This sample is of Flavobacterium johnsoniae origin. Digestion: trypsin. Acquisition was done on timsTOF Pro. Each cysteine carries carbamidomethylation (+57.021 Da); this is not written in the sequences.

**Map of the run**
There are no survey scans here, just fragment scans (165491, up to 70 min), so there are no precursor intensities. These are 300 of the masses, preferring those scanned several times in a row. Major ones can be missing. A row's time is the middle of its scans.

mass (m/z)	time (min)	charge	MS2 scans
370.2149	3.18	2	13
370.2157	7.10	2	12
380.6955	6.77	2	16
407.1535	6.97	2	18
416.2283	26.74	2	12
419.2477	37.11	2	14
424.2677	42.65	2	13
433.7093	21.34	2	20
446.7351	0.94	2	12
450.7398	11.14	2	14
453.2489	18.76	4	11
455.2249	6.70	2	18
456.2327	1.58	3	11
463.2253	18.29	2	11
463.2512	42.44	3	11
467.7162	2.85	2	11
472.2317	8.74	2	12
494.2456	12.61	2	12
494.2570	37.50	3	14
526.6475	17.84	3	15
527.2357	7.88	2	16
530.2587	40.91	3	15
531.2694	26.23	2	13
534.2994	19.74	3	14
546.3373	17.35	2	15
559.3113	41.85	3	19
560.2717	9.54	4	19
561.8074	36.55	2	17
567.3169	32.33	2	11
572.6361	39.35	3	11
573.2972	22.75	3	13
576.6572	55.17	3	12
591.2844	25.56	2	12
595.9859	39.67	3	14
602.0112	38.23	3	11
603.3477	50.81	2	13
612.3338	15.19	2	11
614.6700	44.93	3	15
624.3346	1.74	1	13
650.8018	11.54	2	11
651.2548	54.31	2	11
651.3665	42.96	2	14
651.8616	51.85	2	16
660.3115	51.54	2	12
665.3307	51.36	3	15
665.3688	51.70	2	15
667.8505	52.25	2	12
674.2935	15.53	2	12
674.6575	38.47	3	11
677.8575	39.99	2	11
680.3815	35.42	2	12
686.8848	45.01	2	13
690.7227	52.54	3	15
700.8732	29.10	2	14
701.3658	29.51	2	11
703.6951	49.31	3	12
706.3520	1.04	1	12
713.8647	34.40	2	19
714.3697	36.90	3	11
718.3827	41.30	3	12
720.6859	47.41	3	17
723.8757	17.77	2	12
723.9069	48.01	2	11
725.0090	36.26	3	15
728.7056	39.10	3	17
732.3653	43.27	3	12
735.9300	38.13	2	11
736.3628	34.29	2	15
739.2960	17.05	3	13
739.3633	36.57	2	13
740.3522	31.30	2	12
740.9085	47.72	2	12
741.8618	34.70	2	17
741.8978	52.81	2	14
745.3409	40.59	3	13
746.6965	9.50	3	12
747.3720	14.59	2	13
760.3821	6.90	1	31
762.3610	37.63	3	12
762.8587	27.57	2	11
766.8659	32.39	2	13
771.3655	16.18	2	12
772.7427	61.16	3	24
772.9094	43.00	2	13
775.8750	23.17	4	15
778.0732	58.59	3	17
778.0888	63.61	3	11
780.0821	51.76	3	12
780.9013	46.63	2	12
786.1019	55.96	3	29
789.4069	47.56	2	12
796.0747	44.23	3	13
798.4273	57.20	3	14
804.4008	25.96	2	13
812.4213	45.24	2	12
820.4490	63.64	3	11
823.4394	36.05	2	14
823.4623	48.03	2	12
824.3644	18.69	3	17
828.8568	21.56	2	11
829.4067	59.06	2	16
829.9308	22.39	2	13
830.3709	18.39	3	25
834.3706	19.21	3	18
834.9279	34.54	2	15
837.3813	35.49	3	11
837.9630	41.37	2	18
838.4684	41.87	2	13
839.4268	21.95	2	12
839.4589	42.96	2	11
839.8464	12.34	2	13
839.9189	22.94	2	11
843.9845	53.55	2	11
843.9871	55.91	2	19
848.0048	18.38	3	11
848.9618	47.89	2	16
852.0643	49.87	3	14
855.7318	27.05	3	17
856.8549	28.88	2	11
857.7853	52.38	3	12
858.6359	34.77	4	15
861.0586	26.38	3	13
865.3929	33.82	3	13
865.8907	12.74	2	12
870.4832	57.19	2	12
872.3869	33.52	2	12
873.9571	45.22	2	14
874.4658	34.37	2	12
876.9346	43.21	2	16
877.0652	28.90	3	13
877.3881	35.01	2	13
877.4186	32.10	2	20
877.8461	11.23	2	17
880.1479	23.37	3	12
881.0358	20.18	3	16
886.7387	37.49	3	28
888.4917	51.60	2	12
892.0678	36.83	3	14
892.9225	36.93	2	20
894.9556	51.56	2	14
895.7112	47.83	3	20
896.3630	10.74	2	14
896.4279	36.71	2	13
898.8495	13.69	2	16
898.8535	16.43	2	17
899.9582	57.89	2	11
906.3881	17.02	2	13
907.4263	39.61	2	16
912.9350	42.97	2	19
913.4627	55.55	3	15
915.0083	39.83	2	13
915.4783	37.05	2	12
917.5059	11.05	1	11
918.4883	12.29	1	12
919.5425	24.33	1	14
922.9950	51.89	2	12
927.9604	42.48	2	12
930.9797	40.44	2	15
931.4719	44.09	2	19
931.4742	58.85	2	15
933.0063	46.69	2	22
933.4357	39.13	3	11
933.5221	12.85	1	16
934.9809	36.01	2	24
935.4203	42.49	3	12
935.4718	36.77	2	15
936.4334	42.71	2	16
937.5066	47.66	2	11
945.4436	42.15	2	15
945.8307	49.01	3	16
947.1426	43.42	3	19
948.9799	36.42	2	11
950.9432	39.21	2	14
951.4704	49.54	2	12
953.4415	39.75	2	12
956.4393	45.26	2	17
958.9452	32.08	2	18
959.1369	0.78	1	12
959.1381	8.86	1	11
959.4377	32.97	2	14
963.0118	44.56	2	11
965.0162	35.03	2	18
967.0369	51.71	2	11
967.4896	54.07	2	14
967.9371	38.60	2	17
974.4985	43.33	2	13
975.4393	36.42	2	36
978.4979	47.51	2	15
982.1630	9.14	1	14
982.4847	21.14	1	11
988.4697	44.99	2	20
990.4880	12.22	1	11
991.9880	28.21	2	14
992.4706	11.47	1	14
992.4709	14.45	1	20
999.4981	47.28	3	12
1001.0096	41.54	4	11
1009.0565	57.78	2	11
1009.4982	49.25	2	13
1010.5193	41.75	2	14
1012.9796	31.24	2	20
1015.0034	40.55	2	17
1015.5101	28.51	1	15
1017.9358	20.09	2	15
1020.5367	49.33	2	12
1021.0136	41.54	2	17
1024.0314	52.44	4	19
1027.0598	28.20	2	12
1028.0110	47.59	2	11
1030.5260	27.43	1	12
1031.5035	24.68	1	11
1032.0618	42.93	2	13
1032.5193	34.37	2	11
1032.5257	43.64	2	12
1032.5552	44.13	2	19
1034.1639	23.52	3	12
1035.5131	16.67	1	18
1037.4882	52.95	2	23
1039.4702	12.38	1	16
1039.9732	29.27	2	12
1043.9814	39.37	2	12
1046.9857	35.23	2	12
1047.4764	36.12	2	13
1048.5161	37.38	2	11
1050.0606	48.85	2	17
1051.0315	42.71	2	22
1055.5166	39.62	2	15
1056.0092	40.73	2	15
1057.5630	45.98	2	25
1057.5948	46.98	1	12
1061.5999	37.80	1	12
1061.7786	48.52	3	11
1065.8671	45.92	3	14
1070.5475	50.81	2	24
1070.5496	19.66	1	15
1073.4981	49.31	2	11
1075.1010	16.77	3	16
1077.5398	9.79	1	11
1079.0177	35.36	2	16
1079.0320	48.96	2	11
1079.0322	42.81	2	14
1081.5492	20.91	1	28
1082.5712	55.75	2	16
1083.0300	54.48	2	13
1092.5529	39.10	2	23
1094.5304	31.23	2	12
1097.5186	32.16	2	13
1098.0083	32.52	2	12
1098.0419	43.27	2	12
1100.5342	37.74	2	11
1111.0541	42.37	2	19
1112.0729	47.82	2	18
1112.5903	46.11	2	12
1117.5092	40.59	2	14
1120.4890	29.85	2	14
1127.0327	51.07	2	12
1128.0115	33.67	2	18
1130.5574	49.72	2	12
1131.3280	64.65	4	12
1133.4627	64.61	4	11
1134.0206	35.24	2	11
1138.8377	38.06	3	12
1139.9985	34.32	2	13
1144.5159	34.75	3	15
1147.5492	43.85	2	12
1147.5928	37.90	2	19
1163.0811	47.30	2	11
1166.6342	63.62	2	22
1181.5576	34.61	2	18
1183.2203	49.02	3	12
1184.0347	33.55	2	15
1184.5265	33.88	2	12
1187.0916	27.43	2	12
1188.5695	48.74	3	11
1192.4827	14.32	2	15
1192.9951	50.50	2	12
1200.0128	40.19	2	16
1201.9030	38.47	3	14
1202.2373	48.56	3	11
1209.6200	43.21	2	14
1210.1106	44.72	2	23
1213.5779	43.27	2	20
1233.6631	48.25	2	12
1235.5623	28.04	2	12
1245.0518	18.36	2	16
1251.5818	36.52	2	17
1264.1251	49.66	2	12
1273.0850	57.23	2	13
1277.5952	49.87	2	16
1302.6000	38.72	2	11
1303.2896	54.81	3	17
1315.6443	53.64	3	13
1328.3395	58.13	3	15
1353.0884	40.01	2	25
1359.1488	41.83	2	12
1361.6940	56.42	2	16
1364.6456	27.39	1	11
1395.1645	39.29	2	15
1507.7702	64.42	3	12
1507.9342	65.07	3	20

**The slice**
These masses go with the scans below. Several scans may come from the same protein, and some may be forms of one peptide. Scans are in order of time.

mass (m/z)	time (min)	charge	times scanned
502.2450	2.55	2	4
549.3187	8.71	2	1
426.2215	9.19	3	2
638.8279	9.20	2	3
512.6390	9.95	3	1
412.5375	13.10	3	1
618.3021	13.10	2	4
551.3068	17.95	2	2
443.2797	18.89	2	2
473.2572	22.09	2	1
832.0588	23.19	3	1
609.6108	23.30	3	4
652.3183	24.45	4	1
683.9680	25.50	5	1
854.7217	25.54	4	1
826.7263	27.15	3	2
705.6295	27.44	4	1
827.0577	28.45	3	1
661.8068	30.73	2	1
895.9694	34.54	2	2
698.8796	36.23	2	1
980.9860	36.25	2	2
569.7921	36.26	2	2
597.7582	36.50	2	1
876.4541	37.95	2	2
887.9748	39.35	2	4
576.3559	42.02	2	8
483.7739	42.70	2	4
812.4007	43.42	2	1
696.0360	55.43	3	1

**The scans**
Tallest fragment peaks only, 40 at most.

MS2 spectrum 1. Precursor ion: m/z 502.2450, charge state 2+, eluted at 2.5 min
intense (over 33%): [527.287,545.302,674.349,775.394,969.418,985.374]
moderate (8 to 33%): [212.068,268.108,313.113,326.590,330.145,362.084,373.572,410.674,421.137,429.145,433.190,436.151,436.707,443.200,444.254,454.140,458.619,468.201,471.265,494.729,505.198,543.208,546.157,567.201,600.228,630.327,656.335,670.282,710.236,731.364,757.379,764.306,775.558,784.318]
Peptide call: NNTETTAPR (very strong, 99%)
Assignments:
212.07,b2-NH3
313.11,b3-NH3
330.15,b3
433.19,int(TETT)
436.71,y8-NH3(2+)
444.25,y4
527.29,y5-H2O
543.21,b5-NH3
545.30,y5
656.34,y6-H2O
674.35,y6
757.38,y7-H2O
775.39,y7

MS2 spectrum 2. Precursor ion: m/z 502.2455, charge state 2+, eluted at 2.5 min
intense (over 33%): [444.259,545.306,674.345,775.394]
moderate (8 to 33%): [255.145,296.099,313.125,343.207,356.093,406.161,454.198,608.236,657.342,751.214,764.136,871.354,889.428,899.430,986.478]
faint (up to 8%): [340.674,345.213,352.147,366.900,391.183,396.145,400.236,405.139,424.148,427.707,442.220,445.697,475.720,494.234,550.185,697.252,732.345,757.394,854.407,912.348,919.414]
Same precursor as scan 1 and at about the same time. Recurring here: scan 1's y4, y5, y6 and y7.
Peptide call: NNTETTAPR (very strong, 99%)
Assignments:
255.15,y2-NH3
343.21,y3
444.26,y4
545.31,y5
674.35,y6
757.39,y7-H2O
775.39,y7
889.43,y8

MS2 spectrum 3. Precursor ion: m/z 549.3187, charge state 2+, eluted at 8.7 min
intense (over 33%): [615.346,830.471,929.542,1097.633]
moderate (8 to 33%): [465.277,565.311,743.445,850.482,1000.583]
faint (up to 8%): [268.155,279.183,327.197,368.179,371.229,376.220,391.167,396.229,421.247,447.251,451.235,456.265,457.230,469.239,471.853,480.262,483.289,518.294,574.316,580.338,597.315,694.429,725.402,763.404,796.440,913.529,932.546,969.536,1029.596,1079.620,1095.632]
Peptide call: PAVSKPAAQTK (very strong, 99%)
Assignments:
376.22,y3
447.25,y4
456.27,y9-H2O(2+)
465.28,y9(2+)
469.24,int(PAAQT)
483.29,b5
518.29,y5
580.34,b6
615.35,y6
743.45,y7
830.47,y8
850.48,b9
929.54,y9
1000.58,y10
1097.63,precursor

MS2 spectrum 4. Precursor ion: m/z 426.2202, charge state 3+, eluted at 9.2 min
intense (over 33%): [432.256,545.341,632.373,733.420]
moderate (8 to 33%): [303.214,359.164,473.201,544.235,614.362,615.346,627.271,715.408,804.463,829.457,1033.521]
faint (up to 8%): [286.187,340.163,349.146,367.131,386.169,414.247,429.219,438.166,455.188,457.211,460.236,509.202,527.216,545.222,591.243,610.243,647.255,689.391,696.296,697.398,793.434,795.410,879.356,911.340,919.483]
Peptide call: DKNDATSLEKR (very strong, 99%)
Assignments:
286.19,y2-NH3
303.21,y2
340.16,b3-H2O
414.25,y3-H2O
432.26,y3
455.19,b4-H2O
473.20,b4
544.24,b5
545.34,y4
614.36,y5-H2O
615.35,y5-NH3
627.27,b6-H2O
632.37,y5
715.41,y6-H2O
733.42,y6
804.46,y7
919.48,y8
1033.52,y9

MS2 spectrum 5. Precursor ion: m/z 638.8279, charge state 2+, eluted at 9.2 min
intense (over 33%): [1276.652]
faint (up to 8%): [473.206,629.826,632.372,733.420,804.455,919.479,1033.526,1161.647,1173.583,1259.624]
Same neutral mass as scan 4, in a different charge state and at about the same time. Recurring here: scan 4's y5, y6, y7, y8 and y9.
Peptide call: DKNDATSLEKR (very strong, 99%)
Assignments:
629.83,precursor-H2O(2+)
632.37,y5
733.42,y6
804.46,y7
919.48,y8
1033.53,y9
1276.65,precursor

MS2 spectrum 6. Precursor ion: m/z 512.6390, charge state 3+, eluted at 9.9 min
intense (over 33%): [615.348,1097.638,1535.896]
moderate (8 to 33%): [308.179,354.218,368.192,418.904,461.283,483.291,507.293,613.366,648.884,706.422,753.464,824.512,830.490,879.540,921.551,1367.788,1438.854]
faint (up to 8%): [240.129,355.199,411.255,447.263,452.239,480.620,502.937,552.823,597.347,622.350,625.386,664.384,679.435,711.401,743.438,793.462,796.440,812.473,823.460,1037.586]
Relative to scan 3, the neutral mass is about 438.27 Da heavier. Shared peaks include scan 3's y6 and y7. Moved by the same mass: that scan's b5 to 921.55 (b10 here), y9 to 1367.79 (y14 here), y10 to 1438.85 (y15 here).
Peptide call: PAAAKPAVSKPAAQTK (very strong, 99%)
Assignments:
308.18,y6(2+)
355.20,int(PAVS)
368.19,int(PAAQ)
447.26,y4
461.28,b10(2+)
483.29,int(PAVSK)
597.35,y6-H2O
613.37,y12(2+)
615.35,y6
648.88,y13(2+)
706.42,b8
711.40,y15-NH3(2+)
743.44,y7
793.46,b9
812.47,y8-H2O
921.55,b10
1097.64,y11
1367.79,y14
1438.85,y15
1535.90,precursor

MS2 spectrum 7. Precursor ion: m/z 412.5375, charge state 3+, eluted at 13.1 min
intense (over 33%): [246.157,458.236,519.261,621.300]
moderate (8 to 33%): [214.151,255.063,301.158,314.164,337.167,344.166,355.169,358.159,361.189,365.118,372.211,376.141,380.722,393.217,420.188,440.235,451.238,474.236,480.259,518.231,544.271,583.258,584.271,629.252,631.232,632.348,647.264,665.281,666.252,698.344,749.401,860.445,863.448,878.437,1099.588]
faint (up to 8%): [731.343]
Peptide call: LEDEKYPDAR (very strong, 99%)
Assignments:
246.16,y2
358.16,b3
361.19,y3
458.24,y4
621.30,y5
749.40,y6
878.44,y7

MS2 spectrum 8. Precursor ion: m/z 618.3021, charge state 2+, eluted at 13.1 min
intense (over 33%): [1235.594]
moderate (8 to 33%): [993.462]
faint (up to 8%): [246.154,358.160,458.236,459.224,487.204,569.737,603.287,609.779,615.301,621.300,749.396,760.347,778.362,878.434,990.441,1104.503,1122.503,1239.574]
Same neutral mass as scan 7, at another charge and at about the same time. Recurring here: scan 7's b3, y2, y4, y5, y6 and y7.
Peptide call: LEDEKYPDAR (very strong, 99%)
Assignments:
246.15,y2
358.16,b3
458.24,y4
487.20,b4
603.29,y5-H2O
609.78,precursor-NH3(2+)
615.30,b5
621.30,y5
749.40,y6
760.35,b6-H2O
778.36,b6
878.43,y7
990.44,b8
993.46,y8
1104.50,y9-H2O
1122.50,y9
1235.59,precursor

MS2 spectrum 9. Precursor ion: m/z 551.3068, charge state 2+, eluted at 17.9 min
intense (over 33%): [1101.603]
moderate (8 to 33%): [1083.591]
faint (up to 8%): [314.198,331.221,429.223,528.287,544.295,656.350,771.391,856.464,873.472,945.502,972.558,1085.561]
Peptide call: EVSLQVDRR (strong, 90%)
Assignments:
314.20,y2-NH3
331.22,y2
429.22,y3-NH3
528.29,y4-NH3
656.35,b6
771.39,b7
856.46,y7-NH3
972.56,y8
1101.60,precursor

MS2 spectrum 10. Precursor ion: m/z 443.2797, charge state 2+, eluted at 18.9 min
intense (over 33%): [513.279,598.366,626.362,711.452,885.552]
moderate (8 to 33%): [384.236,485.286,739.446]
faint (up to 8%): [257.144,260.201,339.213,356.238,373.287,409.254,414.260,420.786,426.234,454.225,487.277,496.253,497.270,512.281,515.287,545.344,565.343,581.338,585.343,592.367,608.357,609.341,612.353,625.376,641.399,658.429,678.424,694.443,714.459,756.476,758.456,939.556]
Peptide call: RAGVELIK (weak, 50%) or QVREIIK (very weak, 5%)
Different peptides fit this precursor.
Assignments (first sequence):
257.14,b5(2+)
260.20,y2
373.29,y3
384.24,b4
485.29,a5
496.25,b5-NH3
513.28,b5
598.37,a6
608.36,b6-H2O
609.34,b6-NH3
626.36,b6
711.45,a7
739.45,b7
885.55,precursor

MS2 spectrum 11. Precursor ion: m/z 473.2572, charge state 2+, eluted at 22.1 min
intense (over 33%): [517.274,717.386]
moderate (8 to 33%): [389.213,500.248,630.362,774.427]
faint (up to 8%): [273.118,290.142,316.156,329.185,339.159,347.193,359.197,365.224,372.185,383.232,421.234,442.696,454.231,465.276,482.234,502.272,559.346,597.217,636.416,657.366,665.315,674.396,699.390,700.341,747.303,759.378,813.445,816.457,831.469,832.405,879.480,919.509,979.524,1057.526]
Peptide call: EVSLQVDR (very strong, 99%)
Assignments:
273.12,y2-NH3
290.14,y2
316.16,b3
359.20,y6(2+)
372.19,y3-NH3
389.21,y3
500.25,y4-NH3
517.27,y4
630.36,y5
699.39,y6-H2O
717.39,y6
816.46,y7

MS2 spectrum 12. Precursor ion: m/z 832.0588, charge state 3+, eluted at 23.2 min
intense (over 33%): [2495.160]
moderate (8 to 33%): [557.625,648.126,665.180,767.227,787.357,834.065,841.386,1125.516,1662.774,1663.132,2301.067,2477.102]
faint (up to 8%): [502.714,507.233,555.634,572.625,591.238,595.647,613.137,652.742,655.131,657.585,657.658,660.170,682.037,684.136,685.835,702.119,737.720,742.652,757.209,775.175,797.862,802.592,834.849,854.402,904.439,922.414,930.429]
Peptide call: GHLETIHAYTNDQNLVDNM[Oxidation]HR (weak, 60%)
Assignments:
787.36,y6
797.86,b14(2+)
854.40,b15(2+)
922.41,y15(2+)
1125.52,y9-NH3

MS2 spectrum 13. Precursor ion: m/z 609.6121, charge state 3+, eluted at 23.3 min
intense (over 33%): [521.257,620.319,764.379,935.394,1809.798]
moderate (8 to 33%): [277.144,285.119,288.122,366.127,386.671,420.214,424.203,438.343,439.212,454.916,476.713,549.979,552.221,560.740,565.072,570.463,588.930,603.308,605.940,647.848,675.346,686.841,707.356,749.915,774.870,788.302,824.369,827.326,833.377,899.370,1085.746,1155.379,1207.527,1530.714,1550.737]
Peptide call: YDSIHGDFQGSVTADSK (very strong, 99%)
Assignments:
366.13,b3
420.21,y4
521.26,y5
552.22,b10-NH3(2+)
560.74,b10(2+)
603.31,y6-NH3
620.32,y6
707.36,y7
764.38,y8
774.87,y15(2+)
935.39,b8
1530.71,y15-H2O

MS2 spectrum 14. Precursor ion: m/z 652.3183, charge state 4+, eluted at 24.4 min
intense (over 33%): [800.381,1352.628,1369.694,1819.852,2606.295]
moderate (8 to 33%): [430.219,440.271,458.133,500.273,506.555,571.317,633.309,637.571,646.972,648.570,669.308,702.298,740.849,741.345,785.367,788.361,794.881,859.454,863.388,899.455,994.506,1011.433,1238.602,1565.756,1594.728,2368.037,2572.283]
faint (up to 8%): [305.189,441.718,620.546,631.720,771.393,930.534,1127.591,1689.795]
Peptide call: GHLETIHAYTNDQNLVDNMHRK (strong, 90%)
Assignments:
430.22,b8(2+)
440.27,y3
441.72,y7-NH3(2+)
571.32,y4
740.85,b13(2+)
800.38,y6
859.45,b8
899.46,y7
1352.63,b12
1594.73,b14
1689.80,b15-H2O

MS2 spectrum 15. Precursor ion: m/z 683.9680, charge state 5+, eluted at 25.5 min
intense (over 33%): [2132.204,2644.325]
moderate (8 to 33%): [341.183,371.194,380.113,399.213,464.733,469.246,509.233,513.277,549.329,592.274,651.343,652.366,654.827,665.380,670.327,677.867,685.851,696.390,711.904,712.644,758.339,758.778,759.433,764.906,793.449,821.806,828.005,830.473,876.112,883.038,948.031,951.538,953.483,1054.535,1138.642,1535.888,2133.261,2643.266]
Peptide call: NFVPDPAQSSVAAPAAQTKPAAAKPAVSKPAAQTK (weak, 60%)
Assignments:
469.25,int(PAAQT)
549.33,y11(2+)
670.33,b6
758.78,y24(3+)
759.43,y16-H2O(2+)
830.47,y8
883.04,y18(2+)
1535.89,y16
2132.20,y22

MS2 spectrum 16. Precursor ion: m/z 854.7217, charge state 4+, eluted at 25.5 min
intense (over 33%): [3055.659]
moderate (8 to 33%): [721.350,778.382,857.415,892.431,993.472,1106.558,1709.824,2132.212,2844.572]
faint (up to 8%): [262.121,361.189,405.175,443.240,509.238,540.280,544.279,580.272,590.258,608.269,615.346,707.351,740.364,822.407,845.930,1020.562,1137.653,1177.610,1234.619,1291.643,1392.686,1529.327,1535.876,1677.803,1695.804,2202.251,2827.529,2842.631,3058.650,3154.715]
Peptide call: NFVPDPAQSSVAAPAAQTKPAAAKPAVSKPAAQTK (weak, 60%)
Assignments:
262.12,b2
361.19,b3
509.24,int(PDPAQ)
615.35,y6
1137.65,y24(2+)
1535.88,y16
2132.21,y22
3055.66,y32
3154.72,y33

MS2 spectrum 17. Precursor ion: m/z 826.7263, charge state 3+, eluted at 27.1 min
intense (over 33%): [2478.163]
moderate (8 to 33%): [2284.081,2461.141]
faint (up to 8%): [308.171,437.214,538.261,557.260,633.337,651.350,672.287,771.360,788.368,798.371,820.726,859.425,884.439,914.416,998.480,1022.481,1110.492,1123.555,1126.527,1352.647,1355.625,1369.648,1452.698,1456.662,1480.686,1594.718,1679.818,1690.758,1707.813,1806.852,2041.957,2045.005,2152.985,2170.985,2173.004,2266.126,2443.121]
Against scan 14, the neutral mass is about 128.09 Da lighter. Shared peaks include that scan's b12 and b14. Moved by the same mass: that scan's y6 to 672.29 (y5 here), y7 to 771.36 (y6 here).
Peptide call: GHLETIHAYTNDQNLVDNMHR (very strong, 99%)
Assignments:
308.17,b3
437.21,b4
538.26,b5
557.26,y4
633.34,b6-H2O
651.35,b6
672.29,y5
771.36,y6
820.73,precursor-H2O(3+)
859.43,b8
884.44,y7
914.42,y15(2+)
998.48,y8
1123.56,b10
1126.53,y9
1352.65,b12
1355.63,y11
1456.66,y12
1480.69,b13
1594.72,b14
1679.82,a15
1690.76,y14
1707.81,b15
1806.85,b16
2041.96,y17
2152.99,y18-H2O
2170.99,y18
2284.08,y19
2478.16,precursor

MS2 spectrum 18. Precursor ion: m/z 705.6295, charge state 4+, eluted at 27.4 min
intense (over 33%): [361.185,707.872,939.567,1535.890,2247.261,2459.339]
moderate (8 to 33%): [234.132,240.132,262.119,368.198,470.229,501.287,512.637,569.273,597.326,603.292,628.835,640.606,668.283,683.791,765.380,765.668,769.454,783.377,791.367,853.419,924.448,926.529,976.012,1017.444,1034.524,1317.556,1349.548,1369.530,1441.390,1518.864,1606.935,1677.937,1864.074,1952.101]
Peptide call: NFVPDPAQSSVAAPAAQTKPAAAKPAVSK (strong, 90%)
Assignments:
262.12,b2
361.19,b3
512.64,y16(3+)
939.57,y10
1518.86,y16-NH3
1535.89,y16
1606.94,y17
1864.07,y20
2247.26,y24
2459.34,y26

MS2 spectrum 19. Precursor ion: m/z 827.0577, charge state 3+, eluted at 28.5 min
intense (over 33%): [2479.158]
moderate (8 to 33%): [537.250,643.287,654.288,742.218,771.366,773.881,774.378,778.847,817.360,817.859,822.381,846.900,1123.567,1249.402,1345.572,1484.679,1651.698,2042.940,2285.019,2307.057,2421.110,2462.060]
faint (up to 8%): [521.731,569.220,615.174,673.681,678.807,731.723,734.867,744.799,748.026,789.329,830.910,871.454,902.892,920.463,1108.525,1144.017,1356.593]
Peptide call: unknown

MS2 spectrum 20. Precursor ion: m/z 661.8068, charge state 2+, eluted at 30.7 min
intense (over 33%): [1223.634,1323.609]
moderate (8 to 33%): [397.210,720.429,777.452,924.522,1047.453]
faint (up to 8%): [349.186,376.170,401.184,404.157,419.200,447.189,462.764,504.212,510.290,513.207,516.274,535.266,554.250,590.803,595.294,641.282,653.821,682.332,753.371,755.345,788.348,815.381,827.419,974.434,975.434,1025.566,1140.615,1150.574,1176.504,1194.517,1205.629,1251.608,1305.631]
Peptide call: KGYWFSYDEK (strong, 90%)
Assignments:
349.19,b3
535.27,b4
554.25,y4
641.28,y5
682.33,b5
788.35,y6
974.43,y7
1047.45,b8
1176.50,b9
1194.52,y9

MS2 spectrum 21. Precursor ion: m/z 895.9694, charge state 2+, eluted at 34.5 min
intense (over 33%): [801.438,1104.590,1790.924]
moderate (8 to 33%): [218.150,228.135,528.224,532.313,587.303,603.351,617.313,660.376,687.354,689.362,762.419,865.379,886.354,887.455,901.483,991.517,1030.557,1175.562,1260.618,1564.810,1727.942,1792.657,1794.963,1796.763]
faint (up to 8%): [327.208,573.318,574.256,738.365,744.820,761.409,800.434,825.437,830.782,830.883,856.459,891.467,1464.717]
Peptide call: AAALNM[Oxidation]VITETGAGSAVAK (very strong, 99%)
Assignments:
218.15,y2
327.21,b4
532.31,y6
603.35,y7
660.38,y8
687.35,b7
761.41,y9
800.43,b8
887.46,precursor-NH3(2+)
901.48,b9
991.52,y11
1104.59,y12
1464.72,y15

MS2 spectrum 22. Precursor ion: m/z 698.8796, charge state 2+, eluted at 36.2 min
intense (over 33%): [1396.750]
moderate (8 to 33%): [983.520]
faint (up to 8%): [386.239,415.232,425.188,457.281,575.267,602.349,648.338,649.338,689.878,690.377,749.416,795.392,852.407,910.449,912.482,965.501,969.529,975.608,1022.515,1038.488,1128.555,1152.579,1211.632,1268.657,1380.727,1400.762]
Peptide call: KGDIAYFNLEVK (very strong, 99%)
Assignments:
602.35,y5
648.34,b6
689.88,precursor-H2O(2+)
690.38,precursor-NH3(2+)
749.42,y6
795.39,b7
912.48,y7
965.50,y8-H2O
983.52,y8
1022.52,b9
1211.63,y10
1268.66,y11
1396.75,precursor

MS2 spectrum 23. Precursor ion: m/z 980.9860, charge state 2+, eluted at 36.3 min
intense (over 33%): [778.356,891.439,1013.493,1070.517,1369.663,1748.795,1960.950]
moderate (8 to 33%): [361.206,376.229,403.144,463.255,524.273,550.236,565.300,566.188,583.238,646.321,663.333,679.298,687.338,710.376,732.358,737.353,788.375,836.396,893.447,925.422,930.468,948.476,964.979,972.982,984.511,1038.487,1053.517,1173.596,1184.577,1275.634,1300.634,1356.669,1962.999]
Peptide call: VIYSEADLGPQTYYVDK (very strong, 99%)
Assignments:
361.21,y3
376.23,b3
403.14,int(SEAD)
463.26,b4
524.27,y4
663.33,b6
687.34,y5
778.36,b7
788.38,y6
891.44,b8
930.47,b9-H2O
948.48,b9
1013.49,y8
1070.52,y9
1173.60,b11
1369.66,y12
1748.80,y15
1960.95,precursor

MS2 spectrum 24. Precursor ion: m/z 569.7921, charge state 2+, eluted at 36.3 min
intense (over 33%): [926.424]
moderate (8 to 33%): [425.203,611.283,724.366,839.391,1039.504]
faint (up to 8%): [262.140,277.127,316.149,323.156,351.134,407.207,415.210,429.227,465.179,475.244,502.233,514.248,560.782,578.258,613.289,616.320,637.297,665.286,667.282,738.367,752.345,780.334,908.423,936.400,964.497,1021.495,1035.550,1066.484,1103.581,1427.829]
Peptide call: VISDLWYDK (very strong, 99%)
Assignments:
262.14,y2
316.15,int(ISD)
425.20,y3
465.18,int(WYD)
502.23,int(SDLW)
560.78,precursor-H2O(2+)
578.26,int(DLWY)
611.28,y4
724.37,y5
839.39,y6
908.42,y7-H2O
926.42,y7
1021.50,y8-H2O
1039.50,y8

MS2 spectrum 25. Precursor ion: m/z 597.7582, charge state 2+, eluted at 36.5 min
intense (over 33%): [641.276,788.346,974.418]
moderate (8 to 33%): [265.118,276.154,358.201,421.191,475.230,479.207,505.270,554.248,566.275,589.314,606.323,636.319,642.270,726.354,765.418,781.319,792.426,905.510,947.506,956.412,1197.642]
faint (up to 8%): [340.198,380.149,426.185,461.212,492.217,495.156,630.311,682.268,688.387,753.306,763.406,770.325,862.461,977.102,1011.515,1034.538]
Compared with scan 20, the neutral mass is about 128.10 Da lighter. Recurring here: scan 20's y6 and y7. Shifted by that mass: scan 20's b5 to 554.25 (b4 here).
Peptide call: GYWFSYDEK (very strong, 99%)
Assignments:
276.15,y2
479.21,y7-NH3(2+)
554.25,b4
641.28,b5
770.33,y6-H2O
788.35,y6
956.41,y7-H2O
974.42,y7

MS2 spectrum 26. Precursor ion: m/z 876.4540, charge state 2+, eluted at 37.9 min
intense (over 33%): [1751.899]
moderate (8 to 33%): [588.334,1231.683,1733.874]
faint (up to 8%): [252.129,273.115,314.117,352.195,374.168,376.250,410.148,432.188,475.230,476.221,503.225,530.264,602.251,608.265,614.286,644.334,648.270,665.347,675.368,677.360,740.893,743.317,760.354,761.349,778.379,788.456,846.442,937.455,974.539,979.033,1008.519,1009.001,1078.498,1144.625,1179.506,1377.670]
Peptide call: TGNTFSGLWISPDTKK (very strong, 99%)
Assignments:
273.12,b3
374.17,b4
376.25,y3
503.23,b5-H2O
588.33,y5
608.27,b6
648.27,b7-NH3
675.37,y6
760.35,b8-H2O
761.35,b8-NH3
778.38,b8
788.46,y7
974.54,y8
1144.63,y10
1231.68,y11
1751.90,precursor

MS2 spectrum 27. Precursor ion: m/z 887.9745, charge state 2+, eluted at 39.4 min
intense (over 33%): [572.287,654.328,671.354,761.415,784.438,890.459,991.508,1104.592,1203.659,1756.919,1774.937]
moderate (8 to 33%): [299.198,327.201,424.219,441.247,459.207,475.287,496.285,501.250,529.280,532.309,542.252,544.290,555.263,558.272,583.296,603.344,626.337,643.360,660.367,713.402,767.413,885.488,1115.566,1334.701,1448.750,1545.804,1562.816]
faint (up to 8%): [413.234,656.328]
Compared with scan 21, this peptide measures about 15.99 Da lighter. Recurring here: that scan's b4, y6, y7, y8, y9, y11 and y12. Moved by the same mass: that scan's b7 to 671.35, b8 to 784.44, b9 to 885.49, y15 to 1448.75.
Peptide call: AAALNMVITETGAGSAVAK (very strong, 99%)
Assignments:
327.20,b4
424.22,b5-NH3
441.25,b5
475.29,y5
532.31,y6
544.29,y12-NH3(2+)
555.26,b6-NH3
572.29,b6
603.34,y7
643.36,a7
654.33,b7-NH3
660.37,y8
671.35,b7
761.42,y9
767.41,b8-NH3
784.44,b8
885.49,b9
890.46,y10
991.51,y11
1104.59,y12
1203.66,y13
1334.70,y14
1448.75,y15
1774.94,precursor

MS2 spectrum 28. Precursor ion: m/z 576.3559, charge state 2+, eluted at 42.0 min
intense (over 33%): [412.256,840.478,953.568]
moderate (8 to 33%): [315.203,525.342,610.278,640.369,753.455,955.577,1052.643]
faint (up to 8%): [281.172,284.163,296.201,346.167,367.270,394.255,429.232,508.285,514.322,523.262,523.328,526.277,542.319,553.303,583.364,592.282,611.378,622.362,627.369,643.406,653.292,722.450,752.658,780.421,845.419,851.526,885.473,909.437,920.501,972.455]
Peptide call: VVLSLDLPPAK (very strong, 99%)
Assignments:
315.20,y3
412.26,y4
429.23,int(LSLD)
525.34,y5
622.36,y6-H2O
627.37,b6
640.37,y6
722.45,b7-H2O
753.46,y7
840.48,y8
953.57,y9
1052.64,y10

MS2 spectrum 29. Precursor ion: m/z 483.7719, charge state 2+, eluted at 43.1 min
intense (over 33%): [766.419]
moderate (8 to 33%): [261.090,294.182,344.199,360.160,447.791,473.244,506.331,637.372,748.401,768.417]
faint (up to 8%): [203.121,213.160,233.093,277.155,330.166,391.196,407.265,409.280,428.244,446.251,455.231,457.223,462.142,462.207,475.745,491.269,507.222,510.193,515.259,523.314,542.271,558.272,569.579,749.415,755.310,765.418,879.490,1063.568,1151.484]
Peptide call: SIEMVLFK (very strong, 99%)
Assignments:
213.16,int(VL)
233.09,int(EM-CO)
261.09,int(EM)
277.16,y2-NH3
294.18,y2
330.17,b3
344.20,int(MVL)
360.16,int(EMV)
407.27,y3
473.24,int(IEMV)
491.27,int(MVLF)
506.33,y4
542.27,b5-H2O
637.37,y5
748.40,y6-H2O
766.42,y6
879.49,y7

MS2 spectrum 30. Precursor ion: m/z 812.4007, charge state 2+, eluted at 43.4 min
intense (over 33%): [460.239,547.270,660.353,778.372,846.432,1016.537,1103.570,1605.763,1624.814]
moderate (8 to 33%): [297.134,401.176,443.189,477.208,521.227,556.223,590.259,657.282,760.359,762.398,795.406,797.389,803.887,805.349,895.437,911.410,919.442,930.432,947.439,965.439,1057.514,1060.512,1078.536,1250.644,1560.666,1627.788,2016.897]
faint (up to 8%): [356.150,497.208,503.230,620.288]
Relative to scan 26, the neutral mass is about 128.11 Da lighter. The peaks in common include scan 26's b8. Moved by the same mass: that scan's y5 to 460.24 (y4 here), y6 to 547.27 (y5 here), y7 to 660.35 (y6 here), y8 to 846.43 (y7 here), y10 to 1016.54 (y9 here).
Peptide call: TGNTFSGLWISPDTK (very strong, 99%)
Assignments:
460.24,y4
547.27,y5
590.26,b6-H2O
660.35,y6
760.36,b8-H2O
778.37,b8
803.89,precursor-NH3(2+)
846.43,y7
1016.54,y9
1060.51,b10-NH3
1103.57,y10
1250.64,y11

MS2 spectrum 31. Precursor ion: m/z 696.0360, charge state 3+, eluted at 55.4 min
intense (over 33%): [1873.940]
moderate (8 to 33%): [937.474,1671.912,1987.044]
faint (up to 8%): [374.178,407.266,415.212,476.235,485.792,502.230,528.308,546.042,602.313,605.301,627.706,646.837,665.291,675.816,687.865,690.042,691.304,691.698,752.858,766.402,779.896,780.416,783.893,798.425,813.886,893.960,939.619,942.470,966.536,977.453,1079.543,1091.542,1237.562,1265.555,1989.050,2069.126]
Against scan 24, this peptide measures about 947.52 Da heavier. Shifted by that mass: scan 24's y5 to 1671.91 (y13 here), y7 to 1873.94 (y15 here), y8 to 1987.04 (y16 here).
Peptide call: VISDLWYDKSIEMVLFK (very strong, 99%)
Assignments:
374.18,int(IEM)
407.27,y3
415.21,b4
502.23,int(SDLW)
528.31,b5
690.04,precursor-H2O(3+)
766.40,y6
779.90,y12(2+)
893.96,y14(2+)
937.47,y15(2+)
966.54,y8
1671.91,y13
1873.94,y15
1987.04,y16

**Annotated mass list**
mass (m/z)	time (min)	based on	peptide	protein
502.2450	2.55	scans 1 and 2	NNTETTAPR	gldI
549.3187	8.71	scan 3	PAVSKPAAQTK	gldI
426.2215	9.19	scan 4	DKNDATSLEKR	Glyceraldehyde-3-phosphate dehydrogenase (A0A1M5JR67)
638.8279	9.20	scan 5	DKNDATSLEKR	Glyceraldehyde-3-phosphate dehydrogenase (A0A1M5JR67)
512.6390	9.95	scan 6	PAAAKPAVSKPAAQTK	gldI
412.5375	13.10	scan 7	LEDEKYPDAR	Glyceraldehyde-3-phosphate dehydrogenase (A0A1M5JR67)
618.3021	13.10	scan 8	LEDEKYPDAR	Glyceraldehyde-3-phosphate dehydrogenase (A0A1M5JR67)
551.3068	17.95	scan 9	EVSLQVDRR	Glyceraldehyde-3-phosphate dehydrogenase (A0A1M5JR67)
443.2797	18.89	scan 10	RAGVELIK (uncertain)	Glyceraldehyde-3-phosphate dehydrogenase (A0A1M5JR67), if the peptide is right
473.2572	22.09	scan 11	EVSLQVDR	Glyceraldehyde-3-phosphate dehydrogenase (A0A1M5JR67)
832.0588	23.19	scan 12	GHLETIHAYTNDQNLVDNM[Oxidation]HR (uncertain)	Glyceraldehyde-3-phosphate dehydrogenase (A0A1M5JR67), if the peptide is right
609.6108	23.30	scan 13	YDSIHGDFQGSVTADSK	Glyceraldehyde-3-phosphate dehydrogenase (A0A1M5JR67)
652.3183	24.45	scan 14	GHLETIHAYTNDQNLVDNMHRK	Glyceraldehyde-3-phosphate dehydrogenase (A0A1M5JR67)
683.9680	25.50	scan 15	NFVPDPAQSSVAAPAAQTKPAAAKPAVSKPAAQTK (uncertain)	gldI, if the peptide is right
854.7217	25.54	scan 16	NFVPDPAQSSVAAPAAQTKPAAAKPAVSKPAAQTK (uncertain)	gldI, if the peptide is right
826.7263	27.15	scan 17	GHLETIHAYTNDQNLVDNMHR	Glyceraldehyde-3-phosphate dehydrogenase (A0A1M5JR67)
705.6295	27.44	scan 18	NFVPDPAQSSVAAPAAQTKPAAAKPAVSK	gldI
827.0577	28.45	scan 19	not assigned	-
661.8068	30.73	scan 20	KGYWFSYDEK	gldI
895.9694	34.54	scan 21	AAALNM[Oxidation]VITETGAGSAVAK	Glyceraldehyde-3-phosphate dehydrogenase (A0A1M5JR67)
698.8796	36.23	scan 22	KGDIAYFNLEVK	gldI
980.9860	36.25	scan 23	VIYSEADLGPQTYYVDK	gldI
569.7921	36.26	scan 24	VISDLWYDK	Glyceraldehyde-3-phosphate dehydrogenase (A0A1M5JR67)
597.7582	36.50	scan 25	GYWFSYDEK	gldI
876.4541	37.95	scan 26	TGNTFSGLWISPDTKK	Uncharacterized protein (A5FIM8)
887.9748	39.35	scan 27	AAALNMVITETGAGSAVAK	Glyceraldehyde-3-phosphate dehydrogenase (A0A1M5JR67)
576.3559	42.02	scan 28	VVLSLDLPPAK	Glyceraldehyde-3-phosphate dehydrogenase (A0A1M5JR67)
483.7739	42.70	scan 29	SIEMVLFK	Glyceraldehyde-3-phosphate dehydrogenase (A0A1M5JR67)
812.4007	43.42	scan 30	TGNTFSGLWISPDTK	Uncharacterized protein (A5FIM8)
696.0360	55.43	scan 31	VISDLWYDKSIEMVLFK	Glyceraldehyde-3-phosphate dehydrogenase (A0A1M5JR67)

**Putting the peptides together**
- Scans 1, 2, 3, 6, 18, 20, 22, 23 and 25: 8 peptides of Peptidyl-prolyl cis-trans isomerase (gldI, Q8KRN4). These scans cover residues 73-103, 109-125 and 178-212 of its 218 residues. Scans 15 and 16 may belong here too.
- Scans 4, 5, 7, 8, 9, 11, 13, 14, 17, 21, 24, 27, 28, 29 and 31: 12 peptides of Glyceraldehyde-3-phosphate dehydrogenase (SAMN05444388_102659, A0A1M5JR67). These scans cover residues 10-18, 27-43, 80-90, 102-111, 167-177, 183-199, 313-334 and 340-358 of its 482 residues. Scans 10 and 12 may belong here too.
- Scans 26 and 30: 2 peptides of Uncharacterized protein (Fjoh_1903, A5FIM8). These scans cover residues 99-114 of its 147 residues.